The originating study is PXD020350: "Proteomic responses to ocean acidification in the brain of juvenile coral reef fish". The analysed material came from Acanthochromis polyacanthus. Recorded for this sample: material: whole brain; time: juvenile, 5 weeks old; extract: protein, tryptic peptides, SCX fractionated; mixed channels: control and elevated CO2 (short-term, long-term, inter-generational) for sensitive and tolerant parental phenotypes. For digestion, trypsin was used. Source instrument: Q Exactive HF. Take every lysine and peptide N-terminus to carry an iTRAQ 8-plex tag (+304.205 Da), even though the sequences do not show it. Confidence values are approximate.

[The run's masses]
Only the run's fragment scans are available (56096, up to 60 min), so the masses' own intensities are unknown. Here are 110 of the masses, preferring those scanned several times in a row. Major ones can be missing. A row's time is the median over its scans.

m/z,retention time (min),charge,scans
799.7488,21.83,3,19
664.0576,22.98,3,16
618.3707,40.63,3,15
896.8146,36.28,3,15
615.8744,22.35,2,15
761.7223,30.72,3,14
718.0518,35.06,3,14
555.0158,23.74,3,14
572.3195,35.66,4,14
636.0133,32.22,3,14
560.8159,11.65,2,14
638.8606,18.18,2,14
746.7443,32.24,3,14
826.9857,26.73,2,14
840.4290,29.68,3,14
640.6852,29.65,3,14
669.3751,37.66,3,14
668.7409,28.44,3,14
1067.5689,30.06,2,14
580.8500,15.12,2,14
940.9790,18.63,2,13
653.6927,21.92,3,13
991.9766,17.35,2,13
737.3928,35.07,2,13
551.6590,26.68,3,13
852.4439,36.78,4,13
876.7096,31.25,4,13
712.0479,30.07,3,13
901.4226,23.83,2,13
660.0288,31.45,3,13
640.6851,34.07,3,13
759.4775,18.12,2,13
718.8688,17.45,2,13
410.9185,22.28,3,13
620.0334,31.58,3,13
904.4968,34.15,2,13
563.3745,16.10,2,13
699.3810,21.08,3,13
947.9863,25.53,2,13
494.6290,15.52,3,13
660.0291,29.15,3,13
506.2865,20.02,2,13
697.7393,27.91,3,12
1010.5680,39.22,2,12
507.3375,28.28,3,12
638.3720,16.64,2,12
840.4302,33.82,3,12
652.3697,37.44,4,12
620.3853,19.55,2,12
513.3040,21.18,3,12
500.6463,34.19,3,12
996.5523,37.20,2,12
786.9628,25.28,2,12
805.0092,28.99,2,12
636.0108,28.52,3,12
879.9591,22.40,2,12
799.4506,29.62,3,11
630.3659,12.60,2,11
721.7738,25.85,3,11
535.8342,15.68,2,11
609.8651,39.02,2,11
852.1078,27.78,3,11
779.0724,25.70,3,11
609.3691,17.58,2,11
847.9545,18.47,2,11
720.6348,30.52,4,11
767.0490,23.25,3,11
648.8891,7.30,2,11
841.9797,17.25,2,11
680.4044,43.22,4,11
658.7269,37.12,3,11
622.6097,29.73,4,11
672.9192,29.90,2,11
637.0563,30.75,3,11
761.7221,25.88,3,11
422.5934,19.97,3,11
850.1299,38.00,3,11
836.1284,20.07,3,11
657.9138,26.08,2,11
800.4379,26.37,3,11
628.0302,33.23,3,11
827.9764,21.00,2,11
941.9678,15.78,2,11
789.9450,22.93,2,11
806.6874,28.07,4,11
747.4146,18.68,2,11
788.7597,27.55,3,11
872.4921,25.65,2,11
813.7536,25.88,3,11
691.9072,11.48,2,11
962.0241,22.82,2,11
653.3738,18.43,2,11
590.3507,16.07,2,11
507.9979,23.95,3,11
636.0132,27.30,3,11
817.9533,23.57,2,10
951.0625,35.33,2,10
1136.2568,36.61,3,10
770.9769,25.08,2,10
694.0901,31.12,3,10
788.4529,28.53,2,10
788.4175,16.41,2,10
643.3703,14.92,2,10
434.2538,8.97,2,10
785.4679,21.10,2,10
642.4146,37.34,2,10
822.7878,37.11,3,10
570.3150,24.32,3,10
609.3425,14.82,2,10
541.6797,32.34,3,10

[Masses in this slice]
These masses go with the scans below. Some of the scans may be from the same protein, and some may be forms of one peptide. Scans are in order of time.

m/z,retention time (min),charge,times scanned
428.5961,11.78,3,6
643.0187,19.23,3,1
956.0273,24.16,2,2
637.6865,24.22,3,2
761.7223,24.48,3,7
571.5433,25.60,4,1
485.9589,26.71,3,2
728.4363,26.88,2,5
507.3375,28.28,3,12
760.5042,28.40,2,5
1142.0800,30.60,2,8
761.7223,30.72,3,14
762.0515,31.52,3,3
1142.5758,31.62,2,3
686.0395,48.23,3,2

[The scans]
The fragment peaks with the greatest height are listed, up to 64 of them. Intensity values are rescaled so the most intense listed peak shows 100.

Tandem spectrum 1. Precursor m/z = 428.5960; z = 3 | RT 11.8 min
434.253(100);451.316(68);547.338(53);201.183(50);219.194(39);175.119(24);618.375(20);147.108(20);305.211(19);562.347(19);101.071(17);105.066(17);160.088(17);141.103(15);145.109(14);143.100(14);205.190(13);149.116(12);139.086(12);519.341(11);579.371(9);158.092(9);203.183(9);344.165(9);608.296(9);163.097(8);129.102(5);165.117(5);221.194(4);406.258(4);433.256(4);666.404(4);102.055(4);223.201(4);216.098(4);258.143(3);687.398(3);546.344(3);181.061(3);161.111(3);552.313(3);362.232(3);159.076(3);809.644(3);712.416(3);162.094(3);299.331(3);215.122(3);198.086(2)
Fragment matches: -
What it could be: no confident match

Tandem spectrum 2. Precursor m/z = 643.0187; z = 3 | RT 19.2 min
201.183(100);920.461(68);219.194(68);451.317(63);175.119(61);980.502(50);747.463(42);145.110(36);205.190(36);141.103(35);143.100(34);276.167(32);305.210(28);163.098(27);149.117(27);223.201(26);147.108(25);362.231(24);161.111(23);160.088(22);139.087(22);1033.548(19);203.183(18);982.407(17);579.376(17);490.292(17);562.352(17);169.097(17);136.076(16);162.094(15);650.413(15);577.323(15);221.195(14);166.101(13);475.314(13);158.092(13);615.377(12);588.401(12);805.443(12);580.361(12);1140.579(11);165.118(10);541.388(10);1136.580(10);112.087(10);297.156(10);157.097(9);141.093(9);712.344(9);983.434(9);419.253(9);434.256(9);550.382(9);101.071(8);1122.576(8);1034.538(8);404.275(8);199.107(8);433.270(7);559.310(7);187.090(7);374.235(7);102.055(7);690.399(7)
Fragment matches: 920.46 is b6; 451.32 is y1; 747.46 is y4; 305.21 is tag ion; 362.23 is b1; 1033.55 is b7; 579.38 is y2; 490.29 is b2; 562.35 is y2-NH3; 650.41 is y3; 577.32 is b3; 805.44 is b5; 297.16 is PAQ internal; 101.07 is imm. Q; 559.31 is b3-H2O; 374.24 is y4++; 690.40 is b4
What it could be:
- GQSIDDLM(+15.99)PAQK, probability 99%
Source protein: creatine kinase (CKB, A0A3Q1GU17)

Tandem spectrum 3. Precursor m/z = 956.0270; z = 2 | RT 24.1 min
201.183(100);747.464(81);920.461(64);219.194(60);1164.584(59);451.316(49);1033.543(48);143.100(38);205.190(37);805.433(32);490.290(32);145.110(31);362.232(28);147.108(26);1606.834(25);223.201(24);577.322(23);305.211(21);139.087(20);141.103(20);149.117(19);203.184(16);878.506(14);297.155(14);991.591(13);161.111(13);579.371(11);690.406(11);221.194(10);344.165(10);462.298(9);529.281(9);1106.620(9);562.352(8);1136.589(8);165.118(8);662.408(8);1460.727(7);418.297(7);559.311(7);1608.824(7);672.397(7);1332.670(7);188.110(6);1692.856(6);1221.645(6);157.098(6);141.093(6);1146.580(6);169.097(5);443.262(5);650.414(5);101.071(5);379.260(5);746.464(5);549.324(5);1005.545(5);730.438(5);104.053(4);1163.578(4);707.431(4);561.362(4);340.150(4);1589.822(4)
Relative to scan 2, this peptide measures about 15.99 Da lighter. The peaks in common include scan 2's b4, b5, b6, b7, y1, y2, y3 and y4.
Fragment matches: 747.46 is y4; 920.46 is b6; 1164.58 is b8; 451.32 is y1; 1033.54 is b7; 805.43 is b5; 490.29 is b2; 362.23 is b1; 577.32 is b3; 305.21 is tag ion; 141.10 is PA-CO internal; 878.51 is y5; 297.16 is PAQ internal; 991.59 is y6; 579.37 is y2; 690.41 is b4; 462.30 is a2; 1106.62 is y7; 562.35 is y2-NH3; 1136.59 is a8; 662.41 is a4; 1460.73 is b11; 559.31 is b3-H2O; 672.40 is b4-H2O; 1332.67 is b10; 1221.65 is y8; 1146.58 is b8-H2O; 169.10 is PA internal; 650.41 is y3; 101.07 is imm. Q; 549.32 is a3; 1005.55 is a7; 730.44 is y4-NH3; 104.05 is imm. M; 561.36 is y2-H2O
What it could be:
- GQSIDDLMPAQK, probability 99%
Source protein: creatine kinase (CKB, A0A3Q1GU17)

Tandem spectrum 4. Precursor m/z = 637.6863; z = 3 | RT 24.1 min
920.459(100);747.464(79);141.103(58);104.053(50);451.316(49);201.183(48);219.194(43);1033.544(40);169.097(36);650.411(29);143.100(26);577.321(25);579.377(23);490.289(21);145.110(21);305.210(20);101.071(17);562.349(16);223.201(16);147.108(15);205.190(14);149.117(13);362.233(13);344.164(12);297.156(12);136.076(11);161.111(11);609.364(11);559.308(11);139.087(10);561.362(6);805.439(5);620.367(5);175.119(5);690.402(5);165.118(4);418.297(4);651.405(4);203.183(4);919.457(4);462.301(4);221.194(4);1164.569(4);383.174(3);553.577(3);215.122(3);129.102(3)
Same neutral mass as scan 3, in a different charge state and at about the same time. Shared peaks include that scan's b4, b5, b6, b7, y1, y2, y3 and y4.
Fragment matches: 920.46 is b6; 747.46 is y4; 141.10 is PA-CO internal; 104.05 is imm. M; 451.32 is y1; 1033.54 is b7; 169.10 is PA internal; 650.41 is y3; 577.32 is b3; 579.38 is y2; 490.29 is b2; 305.21 is tag ion; 101.07 is imm. Q; 562.35 is y2-NH3; 362.23 is b1; 297.16 is PAQ internal; 559.31 is b3-H2O; 561.36 is y2-H2O; 805.44 is b5; 690.40 is b4; 462.30 is a2
What it could be:
- GQSIDDLMPAQK, probability 99%
Source protein: creatine kinase (CKB, A0A3Q1GU17)

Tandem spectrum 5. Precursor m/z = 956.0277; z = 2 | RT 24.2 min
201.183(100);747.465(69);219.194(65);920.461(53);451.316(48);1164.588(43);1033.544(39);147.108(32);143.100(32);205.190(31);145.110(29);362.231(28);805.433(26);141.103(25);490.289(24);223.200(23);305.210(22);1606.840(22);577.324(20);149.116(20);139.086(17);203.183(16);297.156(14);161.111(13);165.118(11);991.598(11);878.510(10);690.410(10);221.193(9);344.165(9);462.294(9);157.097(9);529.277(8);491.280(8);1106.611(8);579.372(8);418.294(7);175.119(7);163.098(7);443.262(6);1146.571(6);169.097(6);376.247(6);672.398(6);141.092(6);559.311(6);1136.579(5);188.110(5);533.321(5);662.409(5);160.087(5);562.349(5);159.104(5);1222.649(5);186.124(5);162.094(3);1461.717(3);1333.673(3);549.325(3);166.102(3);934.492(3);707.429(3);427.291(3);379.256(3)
The same precursor as scan 3 and at about the same time. The peaks in common include that scan's b7, b8, y1, y2, y4, y5, y6 and y7.
Fragment matches: 747.47 is y4; 920.46 is b6; 451.32 is y1; 1164.59 is b8; 1033.54 is b7; 362.23 is b1; 805.43 is b5; 141.10 is PA-CO internal; 490.29 is b2; 305.21 is tag ion; 577.32 is b3; 297.16 is PAQ internal; 991.60 is y6; 878.51 is y5; 690.41 is b4; 462.29 is a2; 1106.61 is y7; 579.37 is y2; 1146.57 is b8-H2O; 169.10 is PA internal; 672.40 is b4-H2O; 559.31 is b3-H2O; 662.41 is a4; 562.35 is y2-NH3; 549.33 is a3
What it could be:
- GQSIDDLMPAQK, probability 99%
Source protein: creatine kinase (CKB, A0A3Q1GU17)

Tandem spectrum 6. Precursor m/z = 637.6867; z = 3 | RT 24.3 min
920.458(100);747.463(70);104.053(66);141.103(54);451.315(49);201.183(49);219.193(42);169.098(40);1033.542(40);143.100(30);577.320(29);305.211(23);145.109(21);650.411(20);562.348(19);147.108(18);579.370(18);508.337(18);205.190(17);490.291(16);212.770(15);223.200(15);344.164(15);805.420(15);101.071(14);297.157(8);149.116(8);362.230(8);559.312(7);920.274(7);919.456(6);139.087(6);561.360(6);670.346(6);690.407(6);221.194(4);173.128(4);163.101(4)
Same neutral mass as scan 3, at another charge and at about the same time. Recurring here: scan 3's b3, b4, b6, b7, y1, y2, y3 and y4.
Fragment matches: 920.46 is b6; 747.46 is y4; 104.05 is imm. M; 141.10 is PA-CO internal; 451.32 is y1; 169.10 is PA internal; 1033.54 is b7; 577.32 is b3; 305.21 is tag ion; 650.41 is y3; 562.35 is y2-NH3; 579.37 is y2; 490.29 is b2; 101.07 is imm. Q; 297.16 is PAQ internal; 362.23 is b1; 559.31 is b3-H2O; 561.36 is y2-H2O; 690.41 is b4
What it could be:
- GQSIDDLMPAQK, probability 99%
Source protein: creatine kinase (CKB, A0A3Q1GU17)

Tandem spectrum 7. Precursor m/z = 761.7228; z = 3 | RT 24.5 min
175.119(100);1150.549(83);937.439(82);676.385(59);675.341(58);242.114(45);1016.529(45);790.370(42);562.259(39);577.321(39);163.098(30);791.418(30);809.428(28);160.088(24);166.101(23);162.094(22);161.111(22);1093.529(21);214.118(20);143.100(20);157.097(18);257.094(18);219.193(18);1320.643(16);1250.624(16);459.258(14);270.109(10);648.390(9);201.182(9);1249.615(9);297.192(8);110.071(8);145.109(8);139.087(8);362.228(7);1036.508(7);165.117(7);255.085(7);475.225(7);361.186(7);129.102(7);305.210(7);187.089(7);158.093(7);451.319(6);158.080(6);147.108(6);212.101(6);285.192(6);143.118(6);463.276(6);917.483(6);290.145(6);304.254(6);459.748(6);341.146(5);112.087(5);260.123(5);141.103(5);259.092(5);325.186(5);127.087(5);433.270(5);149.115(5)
Fragment matches: 175.12 is y1; 1150.55 is y11; 937.44 is y8; 676.39 is b5; 675.34 is y6; 1016.53 is b9-H2O; 790.37 is y7; 562.26 is y5; 577.32 is b4; 791.42 is b6; 1093.53 is y10; 214.12 is GGV internal; 157.10 is GV internal; 1320.64 is y13; 1249.62 is y12; 362.23 is b1; 1036.51 is y9; 475.23 is y4; 361.19 is y3; 129.10 is GV-CO internal; 305.21 is tag ion; 158.09 is y1-NH3; 463.28 is b2; 290.15 is y2; 112.09 is imm. R-NH3
What it could be:
- GTGGVDTAAVGGVFDISNADR, probability 99%
Source protein: creatine kinase (CKB, A0A3Q1GU17)

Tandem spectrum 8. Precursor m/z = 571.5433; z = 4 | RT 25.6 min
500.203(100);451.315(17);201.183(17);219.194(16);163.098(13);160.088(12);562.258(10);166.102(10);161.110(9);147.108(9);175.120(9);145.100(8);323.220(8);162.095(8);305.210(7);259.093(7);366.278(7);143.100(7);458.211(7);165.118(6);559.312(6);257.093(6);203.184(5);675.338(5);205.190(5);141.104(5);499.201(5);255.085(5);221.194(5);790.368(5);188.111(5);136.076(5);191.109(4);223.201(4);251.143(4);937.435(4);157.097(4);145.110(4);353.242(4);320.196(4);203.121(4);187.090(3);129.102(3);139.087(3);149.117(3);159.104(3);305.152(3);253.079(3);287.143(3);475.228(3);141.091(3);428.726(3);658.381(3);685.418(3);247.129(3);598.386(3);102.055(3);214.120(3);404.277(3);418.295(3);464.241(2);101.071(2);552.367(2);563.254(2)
The same neutral mass as scan 7, in a different charge state. The peaks in common include scan 7's y1, y4, y5, y6, y7 and y8.
Fragment matches: 562.26 is y5; 175.12 is y1; 305.21 is tag ion; 559.31 is b4-H2O; 675.34 is y6; 790.37 is y7; 937.44 is y8; 475.23 is y4; 658.38 is b5-H2O
What it could be:
- GTGGVDTAAVGGVFDISNADR, probability 90%
Source protein: creatine kinase (CKB, A0A3Q1GU17)

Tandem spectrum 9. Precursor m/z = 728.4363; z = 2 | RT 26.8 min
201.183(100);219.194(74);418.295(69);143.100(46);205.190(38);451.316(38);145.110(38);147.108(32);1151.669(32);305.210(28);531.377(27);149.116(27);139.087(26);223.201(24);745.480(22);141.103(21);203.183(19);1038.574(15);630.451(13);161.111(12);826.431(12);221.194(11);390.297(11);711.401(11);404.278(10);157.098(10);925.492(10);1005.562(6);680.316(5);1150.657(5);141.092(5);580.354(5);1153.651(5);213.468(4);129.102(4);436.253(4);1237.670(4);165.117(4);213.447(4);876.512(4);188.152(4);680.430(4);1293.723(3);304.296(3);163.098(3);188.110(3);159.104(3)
Fragment matches: 418.30 is b1; 451.32 is y1; 305.21 is tag ion; 531.38 is b2; 745.48 is b4; 1038.57 is y6; 630.45 is b3; 826.43 is y4; 390.30 is a1; 711.40 is y3; 925.49 is y5; 1005.56 is b6; 580.35 is y2; 876.51 is b5
What it could be:
- LLVDMEK, probability 99%
Source protein: creatine kinase (CKB, A0A3Q1GU17)

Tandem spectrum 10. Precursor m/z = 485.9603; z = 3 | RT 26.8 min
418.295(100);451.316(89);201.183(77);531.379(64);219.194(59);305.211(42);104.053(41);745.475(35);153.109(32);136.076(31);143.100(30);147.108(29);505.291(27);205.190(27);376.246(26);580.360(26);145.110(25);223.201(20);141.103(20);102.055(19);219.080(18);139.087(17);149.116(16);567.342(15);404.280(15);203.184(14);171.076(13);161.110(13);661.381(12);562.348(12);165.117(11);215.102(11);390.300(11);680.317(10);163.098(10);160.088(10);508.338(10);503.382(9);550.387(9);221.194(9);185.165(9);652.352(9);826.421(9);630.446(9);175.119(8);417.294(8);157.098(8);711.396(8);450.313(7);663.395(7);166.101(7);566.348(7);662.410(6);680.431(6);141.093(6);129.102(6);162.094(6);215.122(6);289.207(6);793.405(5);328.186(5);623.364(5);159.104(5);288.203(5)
Same neutral mass as scan 9, at another charge and at about the same time. Shared peaks include that scan's b1, b2, b3, b4, y1, y2, y3 and y4.
Fragment matches: 418.30 is b1; 451.32 is y1; 531.38 is b2; 305.21 is tag ion; 104.05 is imm. M; 745.48 is b4; 580.36 is y2; 102.06 is imm. E; 562.35 is y2-H2O; 390.30 is a1; 503.38 is a2; 826.42 is y4; 630.45 is b3; 711.40 is y3; 328.19 is LVD internal
What it could be:
- LLVDMEK, probability 99%
Source protein: creatine kinase (CKB, A0A3Q1GU17)

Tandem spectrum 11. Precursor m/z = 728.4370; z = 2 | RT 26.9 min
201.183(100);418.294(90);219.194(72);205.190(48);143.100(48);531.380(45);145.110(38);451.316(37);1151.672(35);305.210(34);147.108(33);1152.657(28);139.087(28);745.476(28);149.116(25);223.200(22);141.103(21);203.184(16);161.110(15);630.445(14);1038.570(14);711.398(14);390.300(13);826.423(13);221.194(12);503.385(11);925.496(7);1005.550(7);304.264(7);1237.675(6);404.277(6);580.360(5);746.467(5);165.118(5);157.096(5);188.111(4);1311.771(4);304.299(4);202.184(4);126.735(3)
The same neutral mass as scan 10, at another charge and at about the same time. Recurring here: scan 10's b1, b2, b3, b4, y1, y2, y3 and y4.
Fragment matches: 418.29 is b1; 531.38 is b2; 451.32 is y1; 305.21 is tag ion; 745.48 is b4; 630.45 is b3; 1038.57 is y6; 711.40 is y3; 390.30 is a1; 826.42 is y4; 503.39 is a2; 925.50 is y5; 1005.55 is b6; 580.36 is y2
What it could be:
- LLVDMEK, probability 99%
Source protein: creatine kinase (CKB, A0A3Q1GU17)

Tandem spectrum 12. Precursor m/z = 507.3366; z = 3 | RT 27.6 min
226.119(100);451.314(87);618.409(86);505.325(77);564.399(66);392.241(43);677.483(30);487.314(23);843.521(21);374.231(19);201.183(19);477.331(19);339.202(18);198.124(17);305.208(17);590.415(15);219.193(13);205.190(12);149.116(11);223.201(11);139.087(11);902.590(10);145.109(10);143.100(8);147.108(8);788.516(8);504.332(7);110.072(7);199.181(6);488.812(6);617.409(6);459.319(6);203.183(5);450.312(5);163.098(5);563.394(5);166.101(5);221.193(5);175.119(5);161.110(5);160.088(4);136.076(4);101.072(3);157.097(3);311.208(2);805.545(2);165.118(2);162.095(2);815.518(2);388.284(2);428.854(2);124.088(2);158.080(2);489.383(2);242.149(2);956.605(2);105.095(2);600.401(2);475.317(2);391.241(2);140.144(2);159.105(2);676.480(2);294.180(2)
Fragment matches: 226.12 is PQ internal; 451.31 is y1; 618.41 is b3; 505.33 is b2; 564.40 is y2; 392.24 is b1; 677.48 is y3; 487.31 is b2-H2O; 843.52 is b5; 477.33 is a2; 339.20 is IPQ internal; 198.12 is PQ-CO internal; 590.42 is a3; 902.59 is y5; 788.52 is y4-NH3; 101.07 is imm. Q; 805.55 is y4; 242.15 is QI internal; 956.61 is b6; 600.40 is b3-H2O
What it could be:
- SIIPQIIK, probability 50%
- SLLPQLLK, probability 50%
Source protein: Reticulon (A0A3Q1GEH3)

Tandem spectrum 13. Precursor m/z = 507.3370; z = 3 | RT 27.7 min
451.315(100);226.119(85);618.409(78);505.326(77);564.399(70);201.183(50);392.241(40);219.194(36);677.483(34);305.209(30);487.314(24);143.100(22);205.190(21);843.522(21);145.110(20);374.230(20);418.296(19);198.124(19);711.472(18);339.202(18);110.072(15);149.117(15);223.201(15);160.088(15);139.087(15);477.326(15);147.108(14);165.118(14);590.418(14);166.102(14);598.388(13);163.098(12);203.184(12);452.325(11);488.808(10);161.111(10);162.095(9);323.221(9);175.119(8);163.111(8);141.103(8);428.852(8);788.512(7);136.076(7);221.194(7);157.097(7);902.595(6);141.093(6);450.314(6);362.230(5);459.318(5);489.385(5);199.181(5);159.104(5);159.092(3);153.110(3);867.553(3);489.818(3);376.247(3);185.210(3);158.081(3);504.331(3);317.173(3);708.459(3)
Fragment matches: 451.32 is y1; 226.12 is PQ internal; 618.41 is b3; 505.33 is b2; 564.40 is y2; 392.24 is b1; 677.48 is y3; 305.21 is tag ion; 487.31 is b2-H2O; 843.52 is b5; 198.12 is PQ-CO internal; 339.20 is IPQ internal; 590.42 is a3; 788.51 is y4-NH3; 902.60 is y5
What it could be:
- SIIPQIIK, probability 50%
- SLLPQLLK, probability 50%
Source protein: Reticulon (A0A3Q1GEH3)

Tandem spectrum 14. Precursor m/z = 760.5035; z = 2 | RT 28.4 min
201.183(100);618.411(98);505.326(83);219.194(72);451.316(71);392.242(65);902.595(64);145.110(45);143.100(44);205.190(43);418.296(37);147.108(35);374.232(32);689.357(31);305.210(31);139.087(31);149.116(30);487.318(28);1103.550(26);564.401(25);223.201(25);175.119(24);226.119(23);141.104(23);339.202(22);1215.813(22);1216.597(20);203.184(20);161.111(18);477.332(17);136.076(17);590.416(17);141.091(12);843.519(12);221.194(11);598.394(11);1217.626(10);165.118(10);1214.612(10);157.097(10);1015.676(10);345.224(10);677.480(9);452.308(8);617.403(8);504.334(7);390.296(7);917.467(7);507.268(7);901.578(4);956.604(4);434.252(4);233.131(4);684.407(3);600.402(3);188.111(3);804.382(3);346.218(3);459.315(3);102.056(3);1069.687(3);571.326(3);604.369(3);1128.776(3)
Fragment matches: 618.41 is b3; 505.33 is b2; 451.32 is y1; 392.24 is b1; 902.60 is y5; 305.21 is tag ion; 487.32 is b2-H2O; 564.40 is y2; 339.20 is IPQ internal; 477.33 is a2; 590.42 is a3; 843.52 is b5; 1015.68 is y6; 677.48 is y3; 956.60 is b6; 600.40 is b3-H2O; 1069.69 is b7
What it could be:
- SIIPQIIK, probability 50%
- SLLPQLLK, probability 50%
Source protein: Reticulon (A0A3Q1GEH3)

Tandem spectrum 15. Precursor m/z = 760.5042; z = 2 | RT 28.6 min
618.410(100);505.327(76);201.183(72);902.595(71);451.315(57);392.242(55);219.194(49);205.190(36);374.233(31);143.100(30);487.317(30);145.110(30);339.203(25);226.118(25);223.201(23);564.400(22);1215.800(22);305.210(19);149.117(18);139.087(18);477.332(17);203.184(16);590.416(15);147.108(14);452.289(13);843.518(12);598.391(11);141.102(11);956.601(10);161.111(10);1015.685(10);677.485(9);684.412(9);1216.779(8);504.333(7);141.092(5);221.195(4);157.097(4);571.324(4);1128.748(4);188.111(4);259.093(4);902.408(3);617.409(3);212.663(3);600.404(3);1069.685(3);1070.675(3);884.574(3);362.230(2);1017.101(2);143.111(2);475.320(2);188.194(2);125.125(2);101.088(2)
Fragment matches: 618.41 is b3; 505.33 is b2; 902.60 is y5; 451.32 is y1; 392.24 is b1; 487.32 is b2-H2O; 339.20 is IPQ internal; 226.12 is PQ internal; 564.40 is y2; 305.21 is tag ion; 477.33 is a2; 590.42 is a3; 843.52 is b5; 956.60 is b6; 1015.69 is y6; 677.49 is y3; 1128.75 is y7; 600.40 is b3-H2O; 1069.69 is b7
What it could be:
- SIIPQIIK, probability 50%
- SLLPQLLK, probability 50%
Source protein: Reticulon (A0A3Q1GEH3)

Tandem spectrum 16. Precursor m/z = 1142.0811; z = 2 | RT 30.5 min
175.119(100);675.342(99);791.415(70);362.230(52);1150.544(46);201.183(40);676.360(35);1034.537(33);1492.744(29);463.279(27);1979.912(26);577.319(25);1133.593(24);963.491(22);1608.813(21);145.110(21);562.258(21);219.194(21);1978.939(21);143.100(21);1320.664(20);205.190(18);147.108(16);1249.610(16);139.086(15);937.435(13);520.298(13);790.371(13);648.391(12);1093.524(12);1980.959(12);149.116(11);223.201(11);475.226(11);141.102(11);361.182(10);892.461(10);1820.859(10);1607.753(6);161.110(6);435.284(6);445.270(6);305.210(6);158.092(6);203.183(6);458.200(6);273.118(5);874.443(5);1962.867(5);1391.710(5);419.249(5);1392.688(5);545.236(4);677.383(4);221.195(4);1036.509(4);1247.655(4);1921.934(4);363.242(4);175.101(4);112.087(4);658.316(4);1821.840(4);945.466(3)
The same neutral mass as scan 7, in a different charge state, but 6 min later. The peaks in common include scan 7's y6, y7, y8, y9, y10, y11, y12 and y13.
Fragment matches: 175.12 is y1; 675.34 is y6; 791.42 is b6; 362.23 is b1; 1150.54 is y11; 1034.54 is b9; 1492.74 is y15; 463.28 is b2; 577.32 is b4; 1133.59 is b10; 963.49 is b8; 1608.81 is b15; 562.26 is y5; 1320.66 is y13; 1249.61 is y12; 937.44 is y8; 520.30 is b3; 790.37 is y7; 1093.52 is y10; 475.23 is y4; 361.18 is y3; 892.46 is b7; 1820.86 is y19; 1607.75 is y16; 435.28 is a2; 445.27 is b2-H2O; 305.21 is tag ion; 158.09 is y1-NH3; 458.20 is y4-NH3; 273.12 is y2-NH3; 874.44 is b7-H2O; 1391.71 is y14; 545.24 is y5-NH3; 1036.51 is y9; 1247.66 is b12; 1921.93 is y20; 112.09 is imm. R-NH3; 658.32 is y6-NH3
What it could be:
- GTGGVDTAAVGGVFDISNADR, probability 99%
Source protein: creatine kinase (CKB, A0A3Q1GU17)

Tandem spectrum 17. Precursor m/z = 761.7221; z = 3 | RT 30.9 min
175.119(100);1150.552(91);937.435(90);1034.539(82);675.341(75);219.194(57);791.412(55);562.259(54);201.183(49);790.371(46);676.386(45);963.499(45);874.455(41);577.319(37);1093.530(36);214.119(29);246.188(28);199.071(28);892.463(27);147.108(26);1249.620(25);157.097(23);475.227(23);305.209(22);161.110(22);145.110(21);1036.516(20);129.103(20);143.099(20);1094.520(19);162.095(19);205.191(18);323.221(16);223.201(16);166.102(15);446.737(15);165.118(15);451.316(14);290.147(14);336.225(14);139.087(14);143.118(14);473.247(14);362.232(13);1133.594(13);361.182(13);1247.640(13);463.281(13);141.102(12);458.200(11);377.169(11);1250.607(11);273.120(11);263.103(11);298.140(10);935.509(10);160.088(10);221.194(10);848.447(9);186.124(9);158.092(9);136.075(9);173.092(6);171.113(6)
Same neutral mass as scan 8, at another charge, but 5 min later. The peaks in common include that scan's y1, y4, y5, y6, y7 and y8.
Fragment matches: 175.12 is y1; 1150.55 is y11; 937.44 is y8; 1034.54 is b9; 675.34 is y6; 791.41 is b6; 562.26 is y5; 790.37 is y7; 676.39 is b5; 963.50 is b8; 874.46 is b7-H2O; 577.32 is b4; 1093.53 is y10; 214.12 is GGV internal; 892.46 is b7; 1249.62 is y12; 157.10 is GV internal; 475.23 is y4; 1036.52 is y9; 129.10 is GV-CO internal; 290.15 is y2; 143.12 is AV-CO internal; 362.23 is b1; 1133.59 is b10; 361.18 is y3; 1247.64 is b12; 463.28 is b2; 458.20 is y4-NH3; 273.12 is y2-NH3; 263.10 is FD internal; 935.51 is a8; 158.09 is y1-NH3; 173.09 is TA internal; 171.11 is AV internal
What it could be:
- GTGGVDTAAVGGVFDISNADR, probability 99%
Source protein: creatine kinase (CKB, A0A3Q1GU17)

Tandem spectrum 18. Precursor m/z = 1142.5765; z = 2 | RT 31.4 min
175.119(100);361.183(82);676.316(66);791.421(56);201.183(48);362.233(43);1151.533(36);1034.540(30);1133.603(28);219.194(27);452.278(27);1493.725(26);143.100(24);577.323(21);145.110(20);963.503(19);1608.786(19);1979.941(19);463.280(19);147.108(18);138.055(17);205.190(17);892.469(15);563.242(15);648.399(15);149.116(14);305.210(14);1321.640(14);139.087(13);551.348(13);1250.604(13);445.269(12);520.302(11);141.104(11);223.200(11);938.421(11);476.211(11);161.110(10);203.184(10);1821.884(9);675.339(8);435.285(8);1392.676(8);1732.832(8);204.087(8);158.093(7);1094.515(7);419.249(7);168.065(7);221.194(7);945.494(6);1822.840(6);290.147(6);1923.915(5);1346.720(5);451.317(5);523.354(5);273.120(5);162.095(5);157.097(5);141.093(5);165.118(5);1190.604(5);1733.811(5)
Against scan 16, this peptide measures about 0.99 Da heavier. Recurring here: scan 16's b4, b6, b7, b8, b9, b10, y1 and y3. Moved by the same mass: scan 16's y4 to 476.21, y5 to 563.24, y8 to 938.42, y10 to 1094.52, y11 to 1151.53.
Fragment matches: 175.12 is y1; 361.18 is y3; 791.42 is b6; 362.23 is b1; 1151.53 is y11; 1034.54 is b9; 1133.60 is b10; 1493.73 is y15; 577.32 is b4; 963.50 is b8; 463.28 is b2; 892.47 is b7; 563.24 is y5; 305.21 is tag ion; 1321.64 is y13; 1250.60 is y12; 445.27 is b2-H2O; 520.30 is b3; 938.42 is y8; 476.21 is y4; 435.29 is a2; 1392.68 is y14; 158.09 is y1-NH3; 1094.52 is y10; 945.49 is b8-H2O; 290.15 is y2; 1346.72 is b13; 273.12 is y2-NH3; 157.10 is GV internal
What it could be:
- GTGGVDTAAVGGVFDISN(+0.98)ADR, probability 99%
Source protein: creatine kinase (CKB, A0A3Q1GU17)

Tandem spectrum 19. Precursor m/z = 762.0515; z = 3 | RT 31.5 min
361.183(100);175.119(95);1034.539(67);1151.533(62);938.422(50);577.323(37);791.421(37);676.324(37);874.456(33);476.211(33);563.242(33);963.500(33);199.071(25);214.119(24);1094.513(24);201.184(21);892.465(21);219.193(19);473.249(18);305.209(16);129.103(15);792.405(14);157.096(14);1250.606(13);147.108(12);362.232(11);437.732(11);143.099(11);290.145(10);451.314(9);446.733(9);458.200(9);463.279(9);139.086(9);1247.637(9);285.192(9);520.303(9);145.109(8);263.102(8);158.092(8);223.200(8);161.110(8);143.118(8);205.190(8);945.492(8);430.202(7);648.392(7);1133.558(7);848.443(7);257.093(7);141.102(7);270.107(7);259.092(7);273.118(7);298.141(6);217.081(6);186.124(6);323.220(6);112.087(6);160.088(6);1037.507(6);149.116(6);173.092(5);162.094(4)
Same neutral mass as scan 18, at another charge and at about the same time. The peaks in common include scan 18's y2, y3, y4, y5, y8, y10, y11 and y12.
Fragment matches: 361.18 is y3; 175.12 is y1; 1034.54 is b9; 1151.53 is y11; 938.42 is y8; 577.32 is b4; 791.42 is b6; 676.32 is y6; 874.46 is b7-H2O; 476.21 is y4; 563.24 is y5; 963.50 is b8; 199.07 is DT-H2O internal; 214.12 is GGV internal; 1094.51 is y10; 892.47 is b7; 129.10 is GV-CO internal; 157.10 is GV internal; 1250.61 is y12; 362.23 is b1; 290.15 is y2; 458.20 is y4-H2O; 463.28 is b2; 1247.64 is b12; 520.30 is b3; 263.10 is FD internal; 158.09 is y1-NH3; 945.49 is b8-H2O; 273.12 is y2-NH3; 217.08 is DT internal; 112.09 is imm. R-NH3; 173.09 is TA internal
What it could be:
- GTGGVDTAAVGGVFDISN(+0.98)ADR, probability 99%
Source protein: creatine kinase (CKB, A0A3Q1GU17)

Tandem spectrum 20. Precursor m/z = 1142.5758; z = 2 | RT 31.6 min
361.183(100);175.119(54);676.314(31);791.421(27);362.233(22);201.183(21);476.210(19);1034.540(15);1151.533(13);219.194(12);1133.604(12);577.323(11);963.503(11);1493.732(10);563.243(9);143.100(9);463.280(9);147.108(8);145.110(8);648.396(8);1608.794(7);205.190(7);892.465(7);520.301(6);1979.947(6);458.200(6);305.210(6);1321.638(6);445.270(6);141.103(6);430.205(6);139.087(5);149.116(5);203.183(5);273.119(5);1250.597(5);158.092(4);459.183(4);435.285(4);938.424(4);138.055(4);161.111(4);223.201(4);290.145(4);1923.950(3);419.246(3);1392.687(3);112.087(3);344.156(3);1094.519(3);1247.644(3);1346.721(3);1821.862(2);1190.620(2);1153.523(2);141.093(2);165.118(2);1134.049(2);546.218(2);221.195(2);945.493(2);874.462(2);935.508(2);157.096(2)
The same precursor as scan 18 and at about the same time. The peaks in common include that scan's y5, y8, y10, y11, y12, y13, y14 and y15.
Fragment matches: 361.18 is y3; 175.12 is y1; 676.31 is y6; 791.42 is b6; 362.23 is b1; 476.21 is y4; 1034.54 is b9; 1151.53 is y11; 1133.60 is b10; 577.32 is b4; 963.50 is b8; 1493.73 is y15; 563.24 is y5; 463.28 is b2; 1608.79 is b15; 892.47 is b7; 520.30 is b3; 458.20 is y4-H2O; 305.21 is tag ion; 1321.64 is y13; 445.27 is b2-H2O; 273.12 is y2-NH3; 1250.60 is y12; 158.09 is y1-NH3; 459.18 is y4-NH3; 435.29 is a2; 938.42 is y8; 290.15 is y2; 1923.95 is b18; 1392.69 is y14; 112.09 is imm. R-NH3; 344.16 is y3-NH3; 1094.52 is y10; 1247.64 is b12; 1346.72 is b13; 1821.86 is y19; 1190.62 is b11; 1134.05 is p-NH3++; 546.22 is y5-NH3; 945.49 is b8-H2O; 874.46 is b7-H2O; 935.51 is a8; 157.10 is GV internal
What it could be:
- GTGGVDTAAVGGVFDISN(+0.98)ADR, probability 99%
Source protein: creatine kinase (CKB, A0A3Q1GU17)

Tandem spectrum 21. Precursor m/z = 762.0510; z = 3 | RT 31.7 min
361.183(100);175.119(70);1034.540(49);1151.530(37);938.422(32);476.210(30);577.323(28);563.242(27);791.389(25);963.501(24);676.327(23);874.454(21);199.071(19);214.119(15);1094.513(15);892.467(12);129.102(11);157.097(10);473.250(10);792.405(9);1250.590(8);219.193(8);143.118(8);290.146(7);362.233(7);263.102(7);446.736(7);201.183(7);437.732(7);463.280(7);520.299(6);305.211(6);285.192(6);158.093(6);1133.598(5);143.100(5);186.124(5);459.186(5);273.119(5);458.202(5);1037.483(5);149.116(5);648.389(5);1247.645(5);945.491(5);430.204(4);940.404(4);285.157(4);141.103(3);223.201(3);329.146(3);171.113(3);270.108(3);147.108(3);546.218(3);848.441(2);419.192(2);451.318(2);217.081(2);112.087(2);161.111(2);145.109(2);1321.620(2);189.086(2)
The same precursor as scan 19 and at about the same time. Shared peaks include scan 19's y3, y4, y5, y6, y8, y10, y11 and y12.
Fragment matches: 361.18 is y3; 175.12 is y1; 1034.54 is b9; 1151.53 is y11; 938.42 is y8; 476.21 is y4; 577.32 is b4; 563.24 is y5; 963.50 is b8; 676.33 is y6; 874.45 is b7-H2O; 199.07 is DT-H2O internal; 214.12 is GGV internal; 1094.51 is y10; 892.47 is b7; 129.10 is GV-CO internal; 157.10 is GV internal; 1250.59 is y12; 143.12 is AV-CO internal; 290.15 is y2; 362.23 is b1; 263.10 is FD internal; 463.28 is b2; 520.30 is b3; 305.21 is tag ion; 158.09 is y1-NH3; 1133.60 is b10; 459.19 is y4-NH3; 273.12 is y2-NH3; 458.20 is y4-H2O; 1037.48 is y9; 1247.65 is b12; 945.49 is b8-H2O; 285.16 is AVGG internal; 329.15 is GGVD internal; 171.11 is AV internal; 546.22 is y5-NH3; 419.19 is GVFD internal; 217.08 is DT internal; 112.09 is imm. R-NH3; 1321.62 is y13; 189.09 is DT-CO internal
What it could be:
- GTGGVDTAAVGGVFDISN(+0.98)ADR, probability 99%
Source protein: creatine kinase (CKB, A0A3Q1GU17)

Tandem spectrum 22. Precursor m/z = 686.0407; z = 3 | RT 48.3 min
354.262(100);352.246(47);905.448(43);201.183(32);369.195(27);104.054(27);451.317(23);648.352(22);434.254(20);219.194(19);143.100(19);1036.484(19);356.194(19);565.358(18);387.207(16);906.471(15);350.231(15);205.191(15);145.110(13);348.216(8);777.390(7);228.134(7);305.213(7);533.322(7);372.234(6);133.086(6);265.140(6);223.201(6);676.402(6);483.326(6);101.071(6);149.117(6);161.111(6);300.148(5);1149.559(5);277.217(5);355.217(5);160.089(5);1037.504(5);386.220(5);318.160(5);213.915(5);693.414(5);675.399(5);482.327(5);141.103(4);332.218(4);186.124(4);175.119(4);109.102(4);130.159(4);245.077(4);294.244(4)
Fragment matches: -
What it could be: not identified

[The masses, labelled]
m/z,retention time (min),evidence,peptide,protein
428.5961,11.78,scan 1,unknown,-
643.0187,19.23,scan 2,GQSIDDLM(+15.99)PAQK,CKB
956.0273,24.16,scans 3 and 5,GQSIDDLMPAQK,CKB
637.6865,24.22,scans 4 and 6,GQSIDDLMPAQK,CKB
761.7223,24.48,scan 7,GTGGVDTAAVGGVFDISNADR,CKB
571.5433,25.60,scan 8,GTGGVDTAAVGGVFDISNADR,CKB
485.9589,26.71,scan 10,LLVDMEK,CKB
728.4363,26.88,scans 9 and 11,LLVDMEK,CKB
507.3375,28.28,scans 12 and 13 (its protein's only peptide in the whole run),SIIPQIIK (I or L uncertain),Reticulon (A0A3Q1GEH3) (rests on one peptide)
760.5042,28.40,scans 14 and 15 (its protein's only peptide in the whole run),SIIPQIIK (I or L uncertain),Reticulon (A0A3Q1GEH3) (rests on one peptide)
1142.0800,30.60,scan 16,GTGGVDTAAVGGVFDISNADR,CKB
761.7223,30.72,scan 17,GTGGVDTAAVGGVFDISNADR,CKB
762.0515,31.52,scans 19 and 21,GTGGVDTAAVGGVFDISN(+0.98)ADR,CKB
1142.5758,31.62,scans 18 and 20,GTGGVDTAAVGGVFDISN(+0.98)ADR,CKB
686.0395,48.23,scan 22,unknown,-

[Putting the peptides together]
- Scans 2, 3, 4, 5, 6, 7, 8, 9, 10, 11, 16, 17, 18, 19, 20 and 21: 3 peptides of creatine kinase (CKB, A0A3Q1GU17). These scans cover residues 380-400, 418-424 and 429-440 of its 440 residues.